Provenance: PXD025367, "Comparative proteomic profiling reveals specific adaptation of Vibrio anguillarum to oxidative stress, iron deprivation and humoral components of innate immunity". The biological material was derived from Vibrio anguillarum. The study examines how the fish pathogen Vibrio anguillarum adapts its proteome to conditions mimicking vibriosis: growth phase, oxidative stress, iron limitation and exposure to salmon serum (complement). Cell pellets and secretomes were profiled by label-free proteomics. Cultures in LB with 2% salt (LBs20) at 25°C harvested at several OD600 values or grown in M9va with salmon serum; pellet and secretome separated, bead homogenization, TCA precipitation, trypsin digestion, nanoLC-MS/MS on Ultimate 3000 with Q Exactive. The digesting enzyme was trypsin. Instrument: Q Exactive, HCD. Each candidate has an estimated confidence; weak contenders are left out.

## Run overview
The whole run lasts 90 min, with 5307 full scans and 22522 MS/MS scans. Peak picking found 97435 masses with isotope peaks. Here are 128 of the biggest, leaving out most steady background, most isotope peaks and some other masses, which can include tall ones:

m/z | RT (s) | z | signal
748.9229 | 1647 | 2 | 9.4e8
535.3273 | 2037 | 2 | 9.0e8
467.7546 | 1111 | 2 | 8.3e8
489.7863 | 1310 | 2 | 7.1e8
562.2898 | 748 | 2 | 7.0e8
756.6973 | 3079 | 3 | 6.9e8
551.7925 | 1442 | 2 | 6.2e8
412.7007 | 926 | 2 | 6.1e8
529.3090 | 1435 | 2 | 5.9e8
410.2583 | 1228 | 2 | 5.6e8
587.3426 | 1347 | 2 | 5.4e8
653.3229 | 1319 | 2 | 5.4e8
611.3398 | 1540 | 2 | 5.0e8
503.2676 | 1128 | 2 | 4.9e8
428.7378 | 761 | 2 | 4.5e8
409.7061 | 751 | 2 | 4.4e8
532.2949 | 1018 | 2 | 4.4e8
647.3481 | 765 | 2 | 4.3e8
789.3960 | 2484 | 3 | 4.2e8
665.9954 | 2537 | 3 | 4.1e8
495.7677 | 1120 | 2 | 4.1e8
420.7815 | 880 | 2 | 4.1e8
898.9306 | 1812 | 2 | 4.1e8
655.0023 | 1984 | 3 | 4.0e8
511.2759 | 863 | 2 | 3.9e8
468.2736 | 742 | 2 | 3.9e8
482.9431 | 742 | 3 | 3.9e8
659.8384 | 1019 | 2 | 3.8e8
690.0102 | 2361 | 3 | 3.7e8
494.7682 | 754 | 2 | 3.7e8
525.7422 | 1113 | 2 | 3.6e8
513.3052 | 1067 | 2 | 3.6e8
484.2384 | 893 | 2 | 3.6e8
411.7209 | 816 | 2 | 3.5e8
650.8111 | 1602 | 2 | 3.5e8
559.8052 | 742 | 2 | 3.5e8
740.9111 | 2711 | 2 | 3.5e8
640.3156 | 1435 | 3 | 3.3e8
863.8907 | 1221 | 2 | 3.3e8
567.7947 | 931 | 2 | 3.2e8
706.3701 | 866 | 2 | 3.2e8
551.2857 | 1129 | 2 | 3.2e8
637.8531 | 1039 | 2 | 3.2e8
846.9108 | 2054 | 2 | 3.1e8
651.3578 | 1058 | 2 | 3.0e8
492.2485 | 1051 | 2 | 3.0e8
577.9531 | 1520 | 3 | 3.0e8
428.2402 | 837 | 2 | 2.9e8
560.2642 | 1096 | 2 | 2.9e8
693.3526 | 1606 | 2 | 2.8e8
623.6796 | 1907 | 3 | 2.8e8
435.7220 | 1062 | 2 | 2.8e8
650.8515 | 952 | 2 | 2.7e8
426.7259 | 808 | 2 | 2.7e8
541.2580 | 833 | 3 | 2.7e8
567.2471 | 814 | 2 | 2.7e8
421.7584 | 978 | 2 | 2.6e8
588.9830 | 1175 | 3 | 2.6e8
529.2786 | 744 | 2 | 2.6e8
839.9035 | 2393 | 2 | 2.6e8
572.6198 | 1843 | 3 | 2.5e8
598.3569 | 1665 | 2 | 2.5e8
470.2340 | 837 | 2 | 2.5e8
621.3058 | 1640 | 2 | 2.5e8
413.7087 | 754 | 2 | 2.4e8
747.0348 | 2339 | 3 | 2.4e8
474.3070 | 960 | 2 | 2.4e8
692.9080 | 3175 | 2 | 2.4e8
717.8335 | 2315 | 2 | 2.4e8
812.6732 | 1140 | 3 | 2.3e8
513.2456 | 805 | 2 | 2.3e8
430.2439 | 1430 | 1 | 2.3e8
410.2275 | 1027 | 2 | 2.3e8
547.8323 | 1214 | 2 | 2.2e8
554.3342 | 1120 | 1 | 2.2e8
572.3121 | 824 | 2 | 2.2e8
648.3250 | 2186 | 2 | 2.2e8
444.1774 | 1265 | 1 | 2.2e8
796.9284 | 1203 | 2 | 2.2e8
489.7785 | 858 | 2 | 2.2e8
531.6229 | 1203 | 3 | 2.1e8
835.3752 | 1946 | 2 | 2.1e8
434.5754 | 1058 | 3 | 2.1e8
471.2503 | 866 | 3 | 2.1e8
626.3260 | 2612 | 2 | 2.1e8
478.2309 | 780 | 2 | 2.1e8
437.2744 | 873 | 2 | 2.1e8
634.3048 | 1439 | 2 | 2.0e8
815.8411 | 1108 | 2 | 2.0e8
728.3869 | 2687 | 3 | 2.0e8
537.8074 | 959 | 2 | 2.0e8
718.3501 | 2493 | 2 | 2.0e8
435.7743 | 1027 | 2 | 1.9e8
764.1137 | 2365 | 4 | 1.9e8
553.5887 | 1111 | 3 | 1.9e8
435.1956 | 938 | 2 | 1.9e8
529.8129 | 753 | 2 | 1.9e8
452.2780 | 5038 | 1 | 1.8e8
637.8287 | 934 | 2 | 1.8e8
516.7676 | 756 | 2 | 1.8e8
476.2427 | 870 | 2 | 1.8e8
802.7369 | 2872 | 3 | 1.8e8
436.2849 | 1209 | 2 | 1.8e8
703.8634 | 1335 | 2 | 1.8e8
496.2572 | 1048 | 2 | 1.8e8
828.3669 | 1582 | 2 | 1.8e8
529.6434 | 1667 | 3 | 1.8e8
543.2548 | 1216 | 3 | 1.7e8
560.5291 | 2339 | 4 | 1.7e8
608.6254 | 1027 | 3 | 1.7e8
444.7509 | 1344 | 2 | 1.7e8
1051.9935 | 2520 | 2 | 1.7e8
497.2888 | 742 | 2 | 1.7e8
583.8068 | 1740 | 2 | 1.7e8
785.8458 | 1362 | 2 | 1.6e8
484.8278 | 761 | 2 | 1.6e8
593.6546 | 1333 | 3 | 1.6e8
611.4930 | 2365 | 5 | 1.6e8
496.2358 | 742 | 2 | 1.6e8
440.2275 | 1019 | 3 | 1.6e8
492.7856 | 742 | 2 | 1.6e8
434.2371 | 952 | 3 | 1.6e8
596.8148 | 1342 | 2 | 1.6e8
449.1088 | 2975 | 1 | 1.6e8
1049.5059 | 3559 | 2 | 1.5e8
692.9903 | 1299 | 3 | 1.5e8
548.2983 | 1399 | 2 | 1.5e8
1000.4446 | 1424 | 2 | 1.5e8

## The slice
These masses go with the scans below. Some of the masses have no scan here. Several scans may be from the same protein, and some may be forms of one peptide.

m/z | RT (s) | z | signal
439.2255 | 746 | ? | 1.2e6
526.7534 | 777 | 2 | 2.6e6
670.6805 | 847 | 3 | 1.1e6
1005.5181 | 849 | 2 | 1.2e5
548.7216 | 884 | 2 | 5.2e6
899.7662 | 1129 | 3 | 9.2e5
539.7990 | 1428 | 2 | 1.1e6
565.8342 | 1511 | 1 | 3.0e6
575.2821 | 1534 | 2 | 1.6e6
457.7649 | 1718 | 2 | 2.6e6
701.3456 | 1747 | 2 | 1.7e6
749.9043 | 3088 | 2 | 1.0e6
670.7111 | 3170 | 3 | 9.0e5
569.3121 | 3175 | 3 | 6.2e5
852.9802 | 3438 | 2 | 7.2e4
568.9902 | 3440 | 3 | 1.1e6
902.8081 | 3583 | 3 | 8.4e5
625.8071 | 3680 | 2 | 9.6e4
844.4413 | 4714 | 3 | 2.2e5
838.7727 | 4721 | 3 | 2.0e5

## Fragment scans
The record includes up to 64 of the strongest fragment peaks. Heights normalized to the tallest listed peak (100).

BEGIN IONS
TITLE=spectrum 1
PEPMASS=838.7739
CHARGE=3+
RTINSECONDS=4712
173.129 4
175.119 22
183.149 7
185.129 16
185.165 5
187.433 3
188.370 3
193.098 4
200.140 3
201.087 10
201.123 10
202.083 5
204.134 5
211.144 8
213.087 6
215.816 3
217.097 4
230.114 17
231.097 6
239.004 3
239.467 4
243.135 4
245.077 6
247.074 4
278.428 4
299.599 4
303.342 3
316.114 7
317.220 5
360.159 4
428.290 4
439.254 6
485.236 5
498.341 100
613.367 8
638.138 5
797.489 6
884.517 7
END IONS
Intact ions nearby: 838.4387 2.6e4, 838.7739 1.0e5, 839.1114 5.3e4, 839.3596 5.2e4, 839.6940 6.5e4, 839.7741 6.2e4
Proposed peptide: ALANDPDILLMDEAFSALDPLIR isolated at M+1 - very likely, 90%
Protein: Quaternary amine transport ATP-binding protein (proV, A0ABR9Z585)
Assignments:
498.341,y4
175.119,y1
185.129,b2
201.087,int EA
211.144,int PL
613.367,y5
316.114,int DEA
183.149,int PL-CO
884.517,y8
213.087,int DP
439.254,int PDIL
245.077,int DE
797.489,y7
485.236,b5
360.159,int LMD
247.074,int MD

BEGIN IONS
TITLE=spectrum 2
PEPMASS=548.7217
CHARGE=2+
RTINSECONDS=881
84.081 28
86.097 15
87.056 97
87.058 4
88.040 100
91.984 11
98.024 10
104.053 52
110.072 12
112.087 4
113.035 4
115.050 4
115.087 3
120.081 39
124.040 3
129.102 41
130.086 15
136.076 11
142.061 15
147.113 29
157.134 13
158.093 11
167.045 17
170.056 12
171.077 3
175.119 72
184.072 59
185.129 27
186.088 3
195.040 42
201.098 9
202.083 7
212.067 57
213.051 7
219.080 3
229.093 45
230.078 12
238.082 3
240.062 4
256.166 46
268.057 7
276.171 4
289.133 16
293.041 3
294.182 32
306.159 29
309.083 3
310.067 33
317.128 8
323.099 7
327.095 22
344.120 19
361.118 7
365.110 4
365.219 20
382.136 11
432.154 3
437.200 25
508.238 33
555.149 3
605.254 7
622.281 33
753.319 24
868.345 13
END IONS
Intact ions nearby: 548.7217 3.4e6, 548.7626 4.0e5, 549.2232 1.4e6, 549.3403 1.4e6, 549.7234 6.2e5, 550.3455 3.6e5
Proposed peptide: NNDMNAMMR - near certain, 99%
Protein: Cytochrome c4 (DYL72_07135, A0A1Q1HPD0)
Assignments:
88.040,imm. D
87.056,a1
175.119,y1
212.067,b2-NH3
104.053,imm. M
229.093,b2
508.238,y4
622.281,y5
306.159,y2
437.200,y3
753.319,y6
327.095,b3-NH3
344.120,b3
289.133,y2-NH3
868.345,y7
230.078,int ND
158.093,y1-NH3
201.098,a2
317.128,int MNA
605.254,y5-NH3
202.083,int ND-CO
361.118,int NDM
112.087,imm. R-NH3
186.088,int NA
432.154,int DMNA

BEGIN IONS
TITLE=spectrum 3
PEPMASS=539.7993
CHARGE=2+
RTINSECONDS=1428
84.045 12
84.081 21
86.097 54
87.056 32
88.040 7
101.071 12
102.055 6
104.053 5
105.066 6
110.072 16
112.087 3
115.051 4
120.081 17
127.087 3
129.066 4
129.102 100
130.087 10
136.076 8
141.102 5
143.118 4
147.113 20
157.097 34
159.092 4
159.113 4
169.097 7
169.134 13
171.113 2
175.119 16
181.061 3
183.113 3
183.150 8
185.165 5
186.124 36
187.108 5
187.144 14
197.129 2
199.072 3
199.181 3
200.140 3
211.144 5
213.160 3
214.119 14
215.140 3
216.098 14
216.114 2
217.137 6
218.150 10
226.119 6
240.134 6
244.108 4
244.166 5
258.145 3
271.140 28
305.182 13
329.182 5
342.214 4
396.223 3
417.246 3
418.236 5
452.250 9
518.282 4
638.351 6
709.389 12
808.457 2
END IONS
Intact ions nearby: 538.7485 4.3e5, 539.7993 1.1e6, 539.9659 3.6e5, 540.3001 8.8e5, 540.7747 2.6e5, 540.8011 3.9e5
Proposed peptide: GVNVASVFSAK - near certain, 99%
Protein: Quaternary amine transport ATP-binding protein (proV, A0ABR9Z585)
Assignments:
129.102,a2
157.097,b2
87.056,imm. N
271.140,b3
84.081,imm. K-NH3
147.113,y1
120.081,imm. F
305.182,y3
709.389,y7
218.150,y2
130.087,y1-NH3
452.250,y4
638.351,y6
240.134,int VAS-H2O
200.140,y2-H2O
258.145,int VAS
396.223,y8-NH3^2+
808.457,y8

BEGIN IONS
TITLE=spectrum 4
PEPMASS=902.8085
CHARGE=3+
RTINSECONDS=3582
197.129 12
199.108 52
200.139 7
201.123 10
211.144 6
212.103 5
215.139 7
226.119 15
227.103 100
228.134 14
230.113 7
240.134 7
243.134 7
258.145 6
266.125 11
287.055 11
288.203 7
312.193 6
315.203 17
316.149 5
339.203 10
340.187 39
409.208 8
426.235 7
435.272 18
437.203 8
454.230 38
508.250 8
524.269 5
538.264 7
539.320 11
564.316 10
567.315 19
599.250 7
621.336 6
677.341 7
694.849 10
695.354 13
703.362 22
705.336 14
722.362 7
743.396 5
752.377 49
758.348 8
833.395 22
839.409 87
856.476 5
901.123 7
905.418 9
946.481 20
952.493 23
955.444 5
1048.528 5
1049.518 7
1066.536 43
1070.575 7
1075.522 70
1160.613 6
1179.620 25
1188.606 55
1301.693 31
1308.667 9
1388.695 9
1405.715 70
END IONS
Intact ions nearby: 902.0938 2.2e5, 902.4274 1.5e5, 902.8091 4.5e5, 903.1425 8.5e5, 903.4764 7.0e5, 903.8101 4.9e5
Proposed peptide: GIFSYHQLEIIPELNLSGMEFLR - near certain, 98%
Protein: Glycogen synthase (glgA, A0AAW4BAJ2)
Assignments:
227.103,int PE
839.409,y7
1075.522,b9
1405.715,y12
1188.606,b10
199.108,int PE-CO
752.377,y6
1066.536,y9
340.187,int IPE
454.230,int PELN
1301.693,b11
1179.620,y10
952.493,y8
703.362,y12^2+
833.395,b7
946.481,b8
567.315,int PELNL
435.272,y3
228.134,int LN
705.336,b6
695.354,y5
266.125,int HQ
201.123,int LS
694.849,y12-NH3^2+
564.316,y4
1388.695,y12-NH3
1308.667,y11
508.250,int HQLE
200.139,int LN-CO
1049.518,y9-NH3
288.203,y2
538.264,b9^2+
240.134,int LSG-H2O
677.341,y5-H2O
243.134,int LE
215.139,int LE-CO
1160.613,a10
258.145,int LSG
211.144,int IP
1048.528,y9-H2O

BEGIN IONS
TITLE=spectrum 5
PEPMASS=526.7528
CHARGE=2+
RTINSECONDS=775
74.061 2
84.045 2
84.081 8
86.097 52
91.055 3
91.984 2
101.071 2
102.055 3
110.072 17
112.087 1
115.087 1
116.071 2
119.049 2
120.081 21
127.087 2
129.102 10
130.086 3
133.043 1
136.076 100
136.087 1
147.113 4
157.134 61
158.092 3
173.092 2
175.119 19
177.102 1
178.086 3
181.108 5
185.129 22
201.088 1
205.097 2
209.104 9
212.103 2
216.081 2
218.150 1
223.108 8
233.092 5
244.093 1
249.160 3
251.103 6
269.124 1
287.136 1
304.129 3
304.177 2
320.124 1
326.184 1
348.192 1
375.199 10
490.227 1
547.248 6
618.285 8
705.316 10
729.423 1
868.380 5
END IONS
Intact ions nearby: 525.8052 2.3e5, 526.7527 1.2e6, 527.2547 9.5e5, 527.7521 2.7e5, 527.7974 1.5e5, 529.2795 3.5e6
Proposed peptide: ALYSAGDAER - very likely, 90%
Protein: Cytochrome c4 (DYL72_07135, A0A1Q1HPD0)
Assignments:
136.076,imm. Y
157.134,a2
86.097,imm. L/I
185.129,b2
175.119,y1
375.199,y3
705.316,y7
223.108,int YS-CO
618.285,y6
547.248,y5
251.103,int YS
868.380,y8
233.092,int YS-H2O
158.092,y1-NH3
102.055,imm. E
84.045,imm. E-H2O
173.092,int AE-CO
244.093,int AGD
112.087,imm. R-NH3
287.136,y2-NH3
490.227,y4
348.192,b3
201.088,int AE

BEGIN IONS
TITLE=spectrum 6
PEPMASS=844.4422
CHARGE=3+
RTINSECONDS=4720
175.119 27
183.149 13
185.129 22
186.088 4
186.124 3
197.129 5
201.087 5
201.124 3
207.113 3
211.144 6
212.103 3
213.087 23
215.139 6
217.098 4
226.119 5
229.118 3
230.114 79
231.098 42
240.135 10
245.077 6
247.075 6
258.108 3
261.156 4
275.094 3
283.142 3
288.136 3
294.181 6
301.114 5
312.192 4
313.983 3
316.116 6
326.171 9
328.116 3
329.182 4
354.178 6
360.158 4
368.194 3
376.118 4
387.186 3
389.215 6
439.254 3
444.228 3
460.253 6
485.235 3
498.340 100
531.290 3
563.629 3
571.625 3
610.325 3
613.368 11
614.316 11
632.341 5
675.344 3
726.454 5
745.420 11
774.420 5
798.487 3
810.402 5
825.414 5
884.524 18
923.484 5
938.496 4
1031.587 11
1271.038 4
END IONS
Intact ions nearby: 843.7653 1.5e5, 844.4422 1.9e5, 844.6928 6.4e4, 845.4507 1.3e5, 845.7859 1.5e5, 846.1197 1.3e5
Proposed peptide: ALANDPDILLM(ox)DEAFSALDPLIR isolated at M+2 - very likely, 90%
Protein: Quaternary amine transport ATP-binding protein (proV, A0ABR9Z585)
Assignments:
498.340,y4
175.119,y1
185.129,b2
884.524,y8
613.368,y5
1031.587,y9
326.171,int PDI
316.116,int DEA
726.454,y6
810.402,b8
923.484,b9
301.114,int AND
387.186,int SALD
485.235,b5
439.254,int PDIL
328.116,int DPD

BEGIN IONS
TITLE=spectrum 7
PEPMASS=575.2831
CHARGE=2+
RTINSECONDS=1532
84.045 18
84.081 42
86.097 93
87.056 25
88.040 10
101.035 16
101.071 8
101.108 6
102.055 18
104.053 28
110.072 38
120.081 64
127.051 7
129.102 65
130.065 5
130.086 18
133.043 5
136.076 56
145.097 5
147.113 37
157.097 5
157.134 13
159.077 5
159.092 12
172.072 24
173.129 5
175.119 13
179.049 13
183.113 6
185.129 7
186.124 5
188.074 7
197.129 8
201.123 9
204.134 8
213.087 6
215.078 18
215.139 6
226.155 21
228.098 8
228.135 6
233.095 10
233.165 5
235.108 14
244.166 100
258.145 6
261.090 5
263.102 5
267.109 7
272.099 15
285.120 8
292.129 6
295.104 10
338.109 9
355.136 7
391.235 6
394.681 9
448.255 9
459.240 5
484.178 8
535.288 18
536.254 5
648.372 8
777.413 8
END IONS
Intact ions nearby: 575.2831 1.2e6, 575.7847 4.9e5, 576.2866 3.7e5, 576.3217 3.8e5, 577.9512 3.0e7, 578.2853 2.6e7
Proposed peptide: (carb)-GNGTELSGFPK - very likely, 90%
Protein: Cytochrome c4 (DYL72_07135, A0A1Q1HPD0)
Assignments:
244.166,y2
86.097,imm. L/I
129.102,y1-H2O
120.081,imm. F
84.081,imm. K-NH3
147.113,y1
87.056,imm. N
172.072,int NG
226.155,y2-H2O
84.045,imm. E-H2O
130.086,y1-NH3
102.055,imm. E
535.288,y5
215.078,b2
101.035,b1
272.099,b3
201.123,int LS
448.255,y4
777.413,y7
648.372,y6
484.178,b5-H2O
355.136,b4-H2O
258.145,int LSG
292.129,int SGF
391.235,y3
101.108,imm. K
183.113,int LS-H2O
173.129,int LS-CO
159.077,int GT
459.240,y9-H2O^2+

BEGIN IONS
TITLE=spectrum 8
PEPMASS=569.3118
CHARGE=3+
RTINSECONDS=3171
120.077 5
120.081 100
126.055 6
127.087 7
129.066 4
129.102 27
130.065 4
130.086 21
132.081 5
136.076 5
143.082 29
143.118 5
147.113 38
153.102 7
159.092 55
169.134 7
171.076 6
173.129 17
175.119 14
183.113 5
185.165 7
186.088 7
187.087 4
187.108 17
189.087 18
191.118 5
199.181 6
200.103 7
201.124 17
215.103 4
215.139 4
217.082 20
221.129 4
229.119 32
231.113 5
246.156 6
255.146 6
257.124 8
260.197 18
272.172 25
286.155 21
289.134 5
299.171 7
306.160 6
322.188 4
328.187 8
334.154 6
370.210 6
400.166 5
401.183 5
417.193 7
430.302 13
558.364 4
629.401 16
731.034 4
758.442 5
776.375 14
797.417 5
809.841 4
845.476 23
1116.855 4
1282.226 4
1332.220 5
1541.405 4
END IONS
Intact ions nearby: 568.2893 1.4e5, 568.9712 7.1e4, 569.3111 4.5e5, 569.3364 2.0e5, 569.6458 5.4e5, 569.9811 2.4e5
Proposed peptide: IDVWFTVSEAQGLIK - near certain, 99%
Protein: Glycogen synthase (glgA, A0AAW4BAJ2)
Assignments:
120.081,imm. F
159.092,imm. W
147.113,y1
229.119,b2
129.102,y1-H2O
845.476,y8
286.155,int VW
130.086,y1-NH3
217.082,int SE
189.087,int SE-CO
260.197,y2
201.124,a2
187.108,int VS
629.401,y6
430.302,y4
257.124,int AQG
328.187,b3
299.171,int QGL
186.088,int QG
200.103,int AQ
370.210,int AQGL
334.154,int WF
306.160,int WF-CO
401.183,int DVW
758.442,y7
558.364,y5
215.103,int DV

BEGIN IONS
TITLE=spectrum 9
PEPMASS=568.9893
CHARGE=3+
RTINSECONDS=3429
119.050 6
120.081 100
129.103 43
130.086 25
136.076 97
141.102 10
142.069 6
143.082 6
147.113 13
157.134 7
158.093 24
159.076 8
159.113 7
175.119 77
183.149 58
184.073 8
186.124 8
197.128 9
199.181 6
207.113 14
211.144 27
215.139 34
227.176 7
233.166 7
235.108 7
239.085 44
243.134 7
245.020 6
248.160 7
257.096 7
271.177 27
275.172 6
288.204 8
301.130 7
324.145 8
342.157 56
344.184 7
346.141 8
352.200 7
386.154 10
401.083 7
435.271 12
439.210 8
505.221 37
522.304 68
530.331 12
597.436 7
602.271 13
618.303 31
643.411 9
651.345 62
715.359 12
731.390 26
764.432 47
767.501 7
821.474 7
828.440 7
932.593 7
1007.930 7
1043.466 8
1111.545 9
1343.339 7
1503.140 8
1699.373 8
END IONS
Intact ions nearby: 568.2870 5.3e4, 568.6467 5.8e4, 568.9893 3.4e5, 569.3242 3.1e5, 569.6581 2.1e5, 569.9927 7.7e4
Proposed peptide: GFHYILPILESFLR - near certain, 99%
Protein: Glycogen synthase (glgA, A0AAW4BAJ2)
Assignments:
120.081,imm. F
136.076,imm. Y
175.119,y1
522.304,y4
651.345,y5
183.149,int LP-CO
342.157,b3
764.432,y6
505.221,b4
215.139,int LE-CO
618.303,b5
271.177,y2-NH3
211.144,int LP
731.390,b6
158.093,y1-NH3
207.113,int SF-CO
435.271,y3
324.145,b3-H2O
288.204,y2
235.108,int SF
828.440,b7
227.176,int IL
301.130,int HY
243.134,int LE
199.181,int IL-CO

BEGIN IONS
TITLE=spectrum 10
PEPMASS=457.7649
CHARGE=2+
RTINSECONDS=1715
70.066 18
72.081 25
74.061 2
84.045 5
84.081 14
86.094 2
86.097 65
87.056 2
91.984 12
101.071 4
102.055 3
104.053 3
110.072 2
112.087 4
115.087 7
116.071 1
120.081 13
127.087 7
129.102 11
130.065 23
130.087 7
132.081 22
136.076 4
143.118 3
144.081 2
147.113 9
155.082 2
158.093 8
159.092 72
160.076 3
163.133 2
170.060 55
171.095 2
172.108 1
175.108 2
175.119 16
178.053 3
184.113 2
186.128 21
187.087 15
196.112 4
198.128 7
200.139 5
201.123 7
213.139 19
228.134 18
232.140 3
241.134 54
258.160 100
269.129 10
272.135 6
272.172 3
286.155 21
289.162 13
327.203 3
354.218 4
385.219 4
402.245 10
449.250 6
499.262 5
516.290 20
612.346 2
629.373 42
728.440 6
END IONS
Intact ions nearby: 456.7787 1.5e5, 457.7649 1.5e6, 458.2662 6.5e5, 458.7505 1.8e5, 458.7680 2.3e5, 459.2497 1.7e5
Proposed peptide: WVLNLGGR - near certain, 99%
Protein: TonB-dependent siderophore receptor (EAY07_17120, A0AAW4B7J6)
Assignments:
258.160,a2
159.092,imm. W
86.097,imm. L/I
629.373,y6
72.081,imm. V
286.155,b2
516.290,y5
228.134,int LN
175.119,y1
289.162,y3
402.245,y4
158.093,y1-NH3
728.440,y7
449.250,parent-NH3^2+
272.135,y3-NH3
499.262,y5-NH3
200.139,int LN-CO
112.087,imm. R-NH3
385.219,y4-NH3
327.203,int VLN
232.140,y2
612.346,y6-NH3
87.056,imm. N

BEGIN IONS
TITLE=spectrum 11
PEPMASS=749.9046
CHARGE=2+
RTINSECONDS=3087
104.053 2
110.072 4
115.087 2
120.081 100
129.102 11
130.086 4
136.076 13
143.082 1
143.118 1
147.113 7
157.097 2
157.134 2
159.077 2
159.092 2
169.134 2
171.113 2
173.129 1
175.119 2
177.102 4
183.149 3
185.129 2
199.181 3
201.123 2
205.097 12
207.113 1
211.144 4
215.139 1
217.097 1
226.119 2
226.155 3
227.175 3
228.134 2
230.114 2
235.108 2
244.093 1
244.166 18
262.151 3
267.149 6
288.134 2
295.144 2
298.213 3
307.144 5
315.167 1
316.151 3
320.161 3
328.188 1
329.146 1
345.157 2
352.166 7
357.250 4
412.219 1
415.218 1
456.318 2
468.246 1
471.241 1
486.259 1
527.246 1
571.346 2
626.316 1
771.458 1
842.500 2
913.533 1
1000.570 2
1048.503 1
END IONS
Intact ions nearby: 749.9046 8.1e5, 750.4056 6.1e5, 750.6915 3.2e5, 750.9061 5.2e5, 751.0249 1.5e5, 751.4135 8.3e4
Proposed peptide: FGFFSAASLDVLPK - near certain, 99%
Protein: Glycogen synthase (glgA, A0AAW4BAJ2)
Assignments:
120.081,imm. F
244.166,y2
205.097,b2
129.102,y1-H2O
352.166,b3
147.113,y1
267.149,int FF-CO
357.250,y3
211.144,int LP
130.086,y1-NH3
177.102,a2
226.155,y2-H2O
183.149,int LP-CO
316.151,int SLD
571.346,y5
456.318,y4
235.108,int FS
201.123,int SL
115.087,int AA-CO
1000.570,y10
230.114,int SAA
159.077,int SA
842.500,y8
295.144,int FF
143.082,int AA
415.218,int SLDV
328.188,int LDV
913.533,y9
207.113,int FS-CO
217.097,int FS-H2O
173.129,int SL-CO
771.458,y7

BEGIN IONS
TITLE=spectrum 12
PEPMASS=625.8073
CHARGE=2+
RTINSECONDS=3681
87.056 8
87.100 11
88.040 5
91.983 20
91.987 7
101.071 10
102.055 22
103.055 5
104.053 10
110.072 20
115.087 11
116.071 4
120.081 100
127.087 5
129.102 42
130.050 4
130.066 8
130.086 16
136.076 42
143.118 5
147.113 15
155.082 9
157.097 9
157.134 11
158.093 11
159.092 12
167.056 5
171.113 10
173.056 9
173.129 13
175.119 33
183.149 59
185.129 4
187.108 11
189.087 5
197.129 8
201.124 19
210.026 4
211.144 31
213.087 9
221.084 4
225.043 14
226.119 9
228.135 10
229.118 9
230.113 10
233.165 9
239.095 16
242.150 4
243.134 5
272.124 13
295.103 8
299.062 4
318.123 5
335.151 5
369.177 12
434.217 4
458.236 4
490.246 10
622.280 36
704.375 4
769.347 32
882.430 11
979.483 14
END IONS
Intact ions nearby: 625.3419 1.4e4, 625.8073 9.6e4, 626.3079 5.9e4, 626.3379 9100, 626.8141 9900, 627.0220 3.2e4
Proposed peptide: (carb)-DLPLFGMVC(cam)R - likely, 80%
Protein: Glycogen synthase (glgA, A0AAW4BAJ2), if the peptide is right
Assignments:
120.081,imm. F
622.280,y5
175.119,y1
769.347,y6
979.483,y8
272.124,b2
369.177,b3
882.430,y7
158.093,y1-NH3
104.053,imm. M
490.246,y8^2+
335.151,y2
318.123,y2-NH3
88.040,imm. D
434.217,y3

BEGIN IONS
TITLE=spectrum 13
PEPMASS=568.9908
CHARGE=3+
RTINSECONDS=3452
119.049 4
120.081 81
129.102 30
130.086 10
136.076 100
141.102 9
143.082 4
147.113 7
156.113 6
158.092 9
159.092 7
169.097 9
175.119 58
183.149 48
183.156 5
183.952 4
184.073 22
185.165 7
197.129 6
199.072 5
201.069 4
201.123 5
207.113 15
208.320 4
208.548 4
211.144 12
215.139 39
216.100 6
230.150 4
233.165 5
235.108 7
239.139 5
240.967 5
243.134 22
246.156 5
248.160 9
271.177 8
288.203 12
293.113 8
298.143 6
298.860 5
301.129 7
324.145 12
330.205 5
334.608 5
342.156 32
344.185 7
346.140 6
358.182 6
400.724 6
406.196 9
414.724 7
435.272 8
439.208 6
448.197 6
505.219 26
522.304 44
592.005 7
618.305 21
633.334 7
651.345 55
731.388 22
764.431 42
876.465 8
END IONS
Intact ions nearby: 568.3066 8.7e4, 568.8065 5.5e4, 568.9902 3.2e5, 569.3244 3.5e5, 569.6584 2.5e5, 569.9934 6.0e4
Same precursor as scan 9 and at about the same time. Recurring here: scan 9's b5, b6, y1, y2, y3, y4, y5 and y6.
Proposed peptide: GFHYILPILESFLR - near certain, 99%
Protein: Glycogen synthase (glgA, A0AAW4BAJ2)
Assignments:
136.076,imm. Y
120.081,imm. F
175.119,y1
651.345,y5
183.149,int LP-CO
522.304,y4
764.431,y6
215.139,int LE-CO
342.156,b3
505.219,b4
731.388,b6
243.134,int LE
618.305,b5
207.113,int SF-CO
324.145,b3-H2O
288.203,y2
211.144,int LP
158.092,y1-NH3
271.177,y2-NH3
435.272,y3
235.108,int SF
633.334,y5-H2O
414.724,b7^2+
301.129,int HY
448.197,int FHY

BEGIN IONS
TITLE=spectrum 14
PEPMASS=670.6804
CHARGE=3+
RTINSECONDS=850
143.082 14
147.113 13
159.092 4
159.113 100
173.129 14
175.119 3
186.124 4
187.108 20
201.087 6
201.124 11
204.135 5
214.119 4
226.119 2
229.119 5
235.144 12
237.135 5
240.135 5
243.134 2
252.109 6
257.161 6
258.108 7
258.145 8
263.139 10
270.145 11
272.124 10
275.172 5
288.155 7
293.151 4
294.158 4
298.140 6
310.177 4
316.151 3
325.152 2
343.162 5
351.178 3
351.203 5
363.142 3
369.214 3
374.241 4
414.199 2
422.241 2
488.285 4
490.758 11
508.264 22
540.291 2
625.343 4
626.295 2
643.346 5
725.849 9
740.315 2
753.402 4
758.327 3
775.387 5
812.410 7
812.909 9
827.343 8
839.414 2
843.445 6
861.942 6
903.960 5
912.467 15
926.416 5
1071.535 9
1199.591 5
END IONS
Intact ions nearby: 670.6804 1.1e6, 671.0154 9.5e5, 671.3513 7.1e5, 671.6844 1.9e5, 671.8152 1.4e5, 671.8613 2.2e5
Proposed peptide: SVTVIERDELDQHNVQK - near certain, 99%
Protein: TonB-dependent siderophore receptor (EAY07_17120, A0AAW4B7J6)
Assignments:
159.113,a2
187.108,b2
912.467,y15^2+
173.129,int VT-CO
147.113,y1
270.145,b3-H2O
201.124,int VT
812.909,y13^2+ isotope
258.145,y2-NH3
812.410,y13^2+
288.155,b3
252.109,int HN
861.942,y14^2+
257.161,y2-H2O
903.960,y15-NH3^2+
275.172,y2
229.119,int LD
214.119,int NV
488.285,y4
374.241,y3
625.343,y5
753.402,y6
186.124,int NV-CO
369.214,b4-H2O
351.178,int HNV
243.134,int IE

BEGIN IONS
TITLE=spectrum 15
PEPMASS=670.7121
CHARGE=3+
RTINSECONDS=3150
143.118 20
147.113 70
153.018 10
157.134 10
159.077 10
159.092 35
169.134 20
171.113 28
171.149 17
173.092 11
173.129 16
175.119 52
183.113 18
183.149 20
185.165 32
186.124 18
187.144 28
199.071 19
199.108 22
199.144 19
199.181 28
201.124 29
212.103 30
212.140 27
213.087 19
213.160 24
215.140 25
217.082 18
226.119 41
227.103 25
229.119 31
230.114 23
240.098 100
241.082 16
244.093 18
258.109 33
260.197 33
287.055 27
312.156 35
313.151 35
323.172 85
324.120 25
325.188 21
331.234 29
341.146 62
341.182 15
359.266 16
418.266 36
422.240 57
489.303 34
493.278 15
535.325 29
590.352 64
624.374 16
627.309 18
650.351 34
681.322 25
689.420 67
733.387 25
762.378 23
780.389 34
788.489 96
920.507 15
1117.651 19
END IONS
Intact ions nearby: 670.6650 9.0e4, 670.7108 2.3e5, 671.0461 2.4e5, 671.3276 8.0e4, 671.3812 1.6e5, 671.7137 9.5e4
Proposed peptide: EQTPPQVLDTIVVTASALK - near certain, 99%
Protein: TonB-dependent siderophore receptor (EAY07_17120, A0AAW4B7J6)
Assignments:
240.098,b2-H2O
788.489,y8
323.172,int PPQ
147.113,y1
689.420,y7
590.352,y6
341.146,b3-H2O
422.240,int PPQV
226.119,int PQ
418.266,y4
780.389,b7
650.351,int PPQVLD
489.303,y5
260.197,y2
258.109,b2
185.165,int VL-CO
229.119,int LD
201.124,y4-NH3^2+
331.234,y3
535.325,int PPQVL
187.144,int TI-CO
171.113,int TP-CO
681.322,b6
215.140,int TI
213.160,int VL
762.378,b7-H2O
230.114,a2
199.108,int TP
325.188,int PQV
199.071,int DT-H2O
199.144,int VV
1117.651,y11
217.082,int DT
171.149,int VV-CO
241.082,b2-NH3
173.092,int TA
159.077,int AS

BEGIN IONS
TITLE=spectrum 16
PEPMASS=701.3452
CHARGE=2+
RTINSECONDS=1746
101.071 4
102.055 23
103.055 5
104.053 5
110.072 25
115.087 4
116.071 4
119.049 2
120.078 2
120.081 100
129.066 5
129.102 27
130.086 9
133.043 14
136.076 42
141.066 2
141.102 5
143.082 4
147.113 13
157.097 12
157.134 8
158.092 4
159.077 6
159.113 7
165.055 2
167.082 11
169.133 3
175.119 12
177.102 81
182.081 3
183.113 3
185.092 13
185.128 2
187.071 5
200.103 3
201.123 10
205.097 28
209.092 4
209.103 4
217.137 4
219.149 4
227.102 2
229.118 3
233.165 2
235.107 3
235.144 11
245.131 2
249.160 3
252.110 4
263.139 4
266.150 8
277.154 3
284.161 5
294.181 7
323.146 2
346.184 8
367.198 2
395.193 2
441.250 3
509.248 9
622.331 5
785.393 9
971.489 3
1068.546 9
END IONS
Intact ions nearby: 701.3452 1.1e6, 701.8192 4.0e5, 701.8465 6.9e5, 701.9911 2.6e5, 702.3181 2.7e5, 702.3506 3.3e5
Proposed peptide: GFEPSVYLYGNR - near certain, 99%
Protein: TonB-dependent siderophore receptor (EAY07_17120, A0AAW4B7J6)
Assignments:
120.081,imm. F
177.102,a2
136.076,imm. Y
205.097,b2
102.055,imm. E
185.092,int PS
175.119,y1
157.097,int PS-CO
167.082,int PS-H2O
235.144,int VY-CO
785.393,y6
509.248,y4
1068.546,y9
266.150,int PSV-H2O
346.184,y3
284.161,int PSV
622.331,y5
263.139,int VY
158.092,y1-NH3
209.092,int EP-H2O
249.160,int YL-CO
971.489,y8
277.154,int YL
227.102,int EP

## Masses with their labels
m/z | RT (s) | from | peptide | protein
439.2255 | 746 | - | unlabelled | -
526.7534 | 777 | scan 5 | ALYSAGDAER | Cytochrome c4 (A0A1Q1HPD0)
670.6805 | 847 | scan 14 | SVTVIERDELDQHNVQK | TonB-dependent siderophore receptor (A0AAW4B7J6)
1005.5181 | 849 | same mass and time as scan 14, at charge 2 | SVTVIERDELDQHNVQK | TonB-dependent siderophore receptor (A0AAW4B7J6)
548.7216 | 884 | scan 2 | NNDMNAMMR | Cytochrome c4 (A0A1Q1HPD0)
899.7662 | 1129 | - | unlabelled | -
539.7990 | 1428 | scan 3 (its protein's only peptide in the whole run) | GVNVASVFSAK | proV (rests on one peptide)
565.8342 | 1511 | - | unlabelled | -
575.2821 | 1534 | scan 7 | (carb)-GNGTELSGFPK | Cytochrome c4 (A0A1Q1HPD0)
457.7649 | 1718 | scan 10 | WVLNLGGR | TonB-dependent siderophore receptor (A0AAW4B7J6)
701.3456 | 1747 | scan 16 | GFEPSVYLYGNR | TonB-dependent siderophore receptor (A0AAW4B7J6)
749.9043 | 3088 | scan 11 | FGFFSAASLDVLPK | glgA
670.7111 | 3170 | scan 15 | EQTPPQVLDTIVVTASALK | TonB-dependent siderophore receptor (A0AAW4B7J6)
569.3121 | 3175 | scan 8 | IDVWFTVSEAQGLIK | glgA
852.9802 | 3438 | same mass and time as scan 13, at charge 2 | GFHYILPILESFLR | glgA
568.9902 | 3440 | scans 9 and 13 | GFHYILPILESFLR | glgA
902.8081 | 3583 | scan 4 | GIFSYHQLEIIPELNLSGMEFLR | glgA
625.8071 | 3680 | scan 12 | (carb)-DLPLFGMVC(cam)R (uncertain) | glgA, if the peptide is right
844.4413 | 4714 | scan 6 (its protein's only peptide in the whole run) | ALANDPDILLM(ox)DEAFSALDPLIR isolated at M+2 | proV (rests on one peptide)
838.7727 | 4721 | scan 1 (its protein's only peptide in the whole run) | ALANDPDILLMDEAFSALDPLIR isolated at M+1 | proV (rests on one peptide)

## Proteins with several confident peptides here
- Scans 1, 3 and 6: 2 peptides of Quaternary amine transport ATP-binding protein (proV, A0ABR9Z585). These scans cover residues 178-200 and 267-277 of its 395 residues.
- Scans 2, 5 and 7: 3 peptides of Cytochrome c4 (DYL72_07135, A0A1Q1HPD0). These scans cover residues 121-130, 143-153 and 175-183 of its 205 residues.
- Scans 4, 8, 9, 11 and 13: 4 peptides of Glycogen synthase (glgA, A0AAW4BAJ2). These scans cover residues 4-18, 113-126, 174-196 and 313-326 of its 484 residues. Scan 12 may belong here too.
- Scans 10, 14, 15 and 16: 4 peptides of TonB-dependent siderophore receptor (EAY07_17120, A0AAW4B7J6). These scans cover residues 35-53, 64-80, 108-119 and 436-443 of its 698 residues.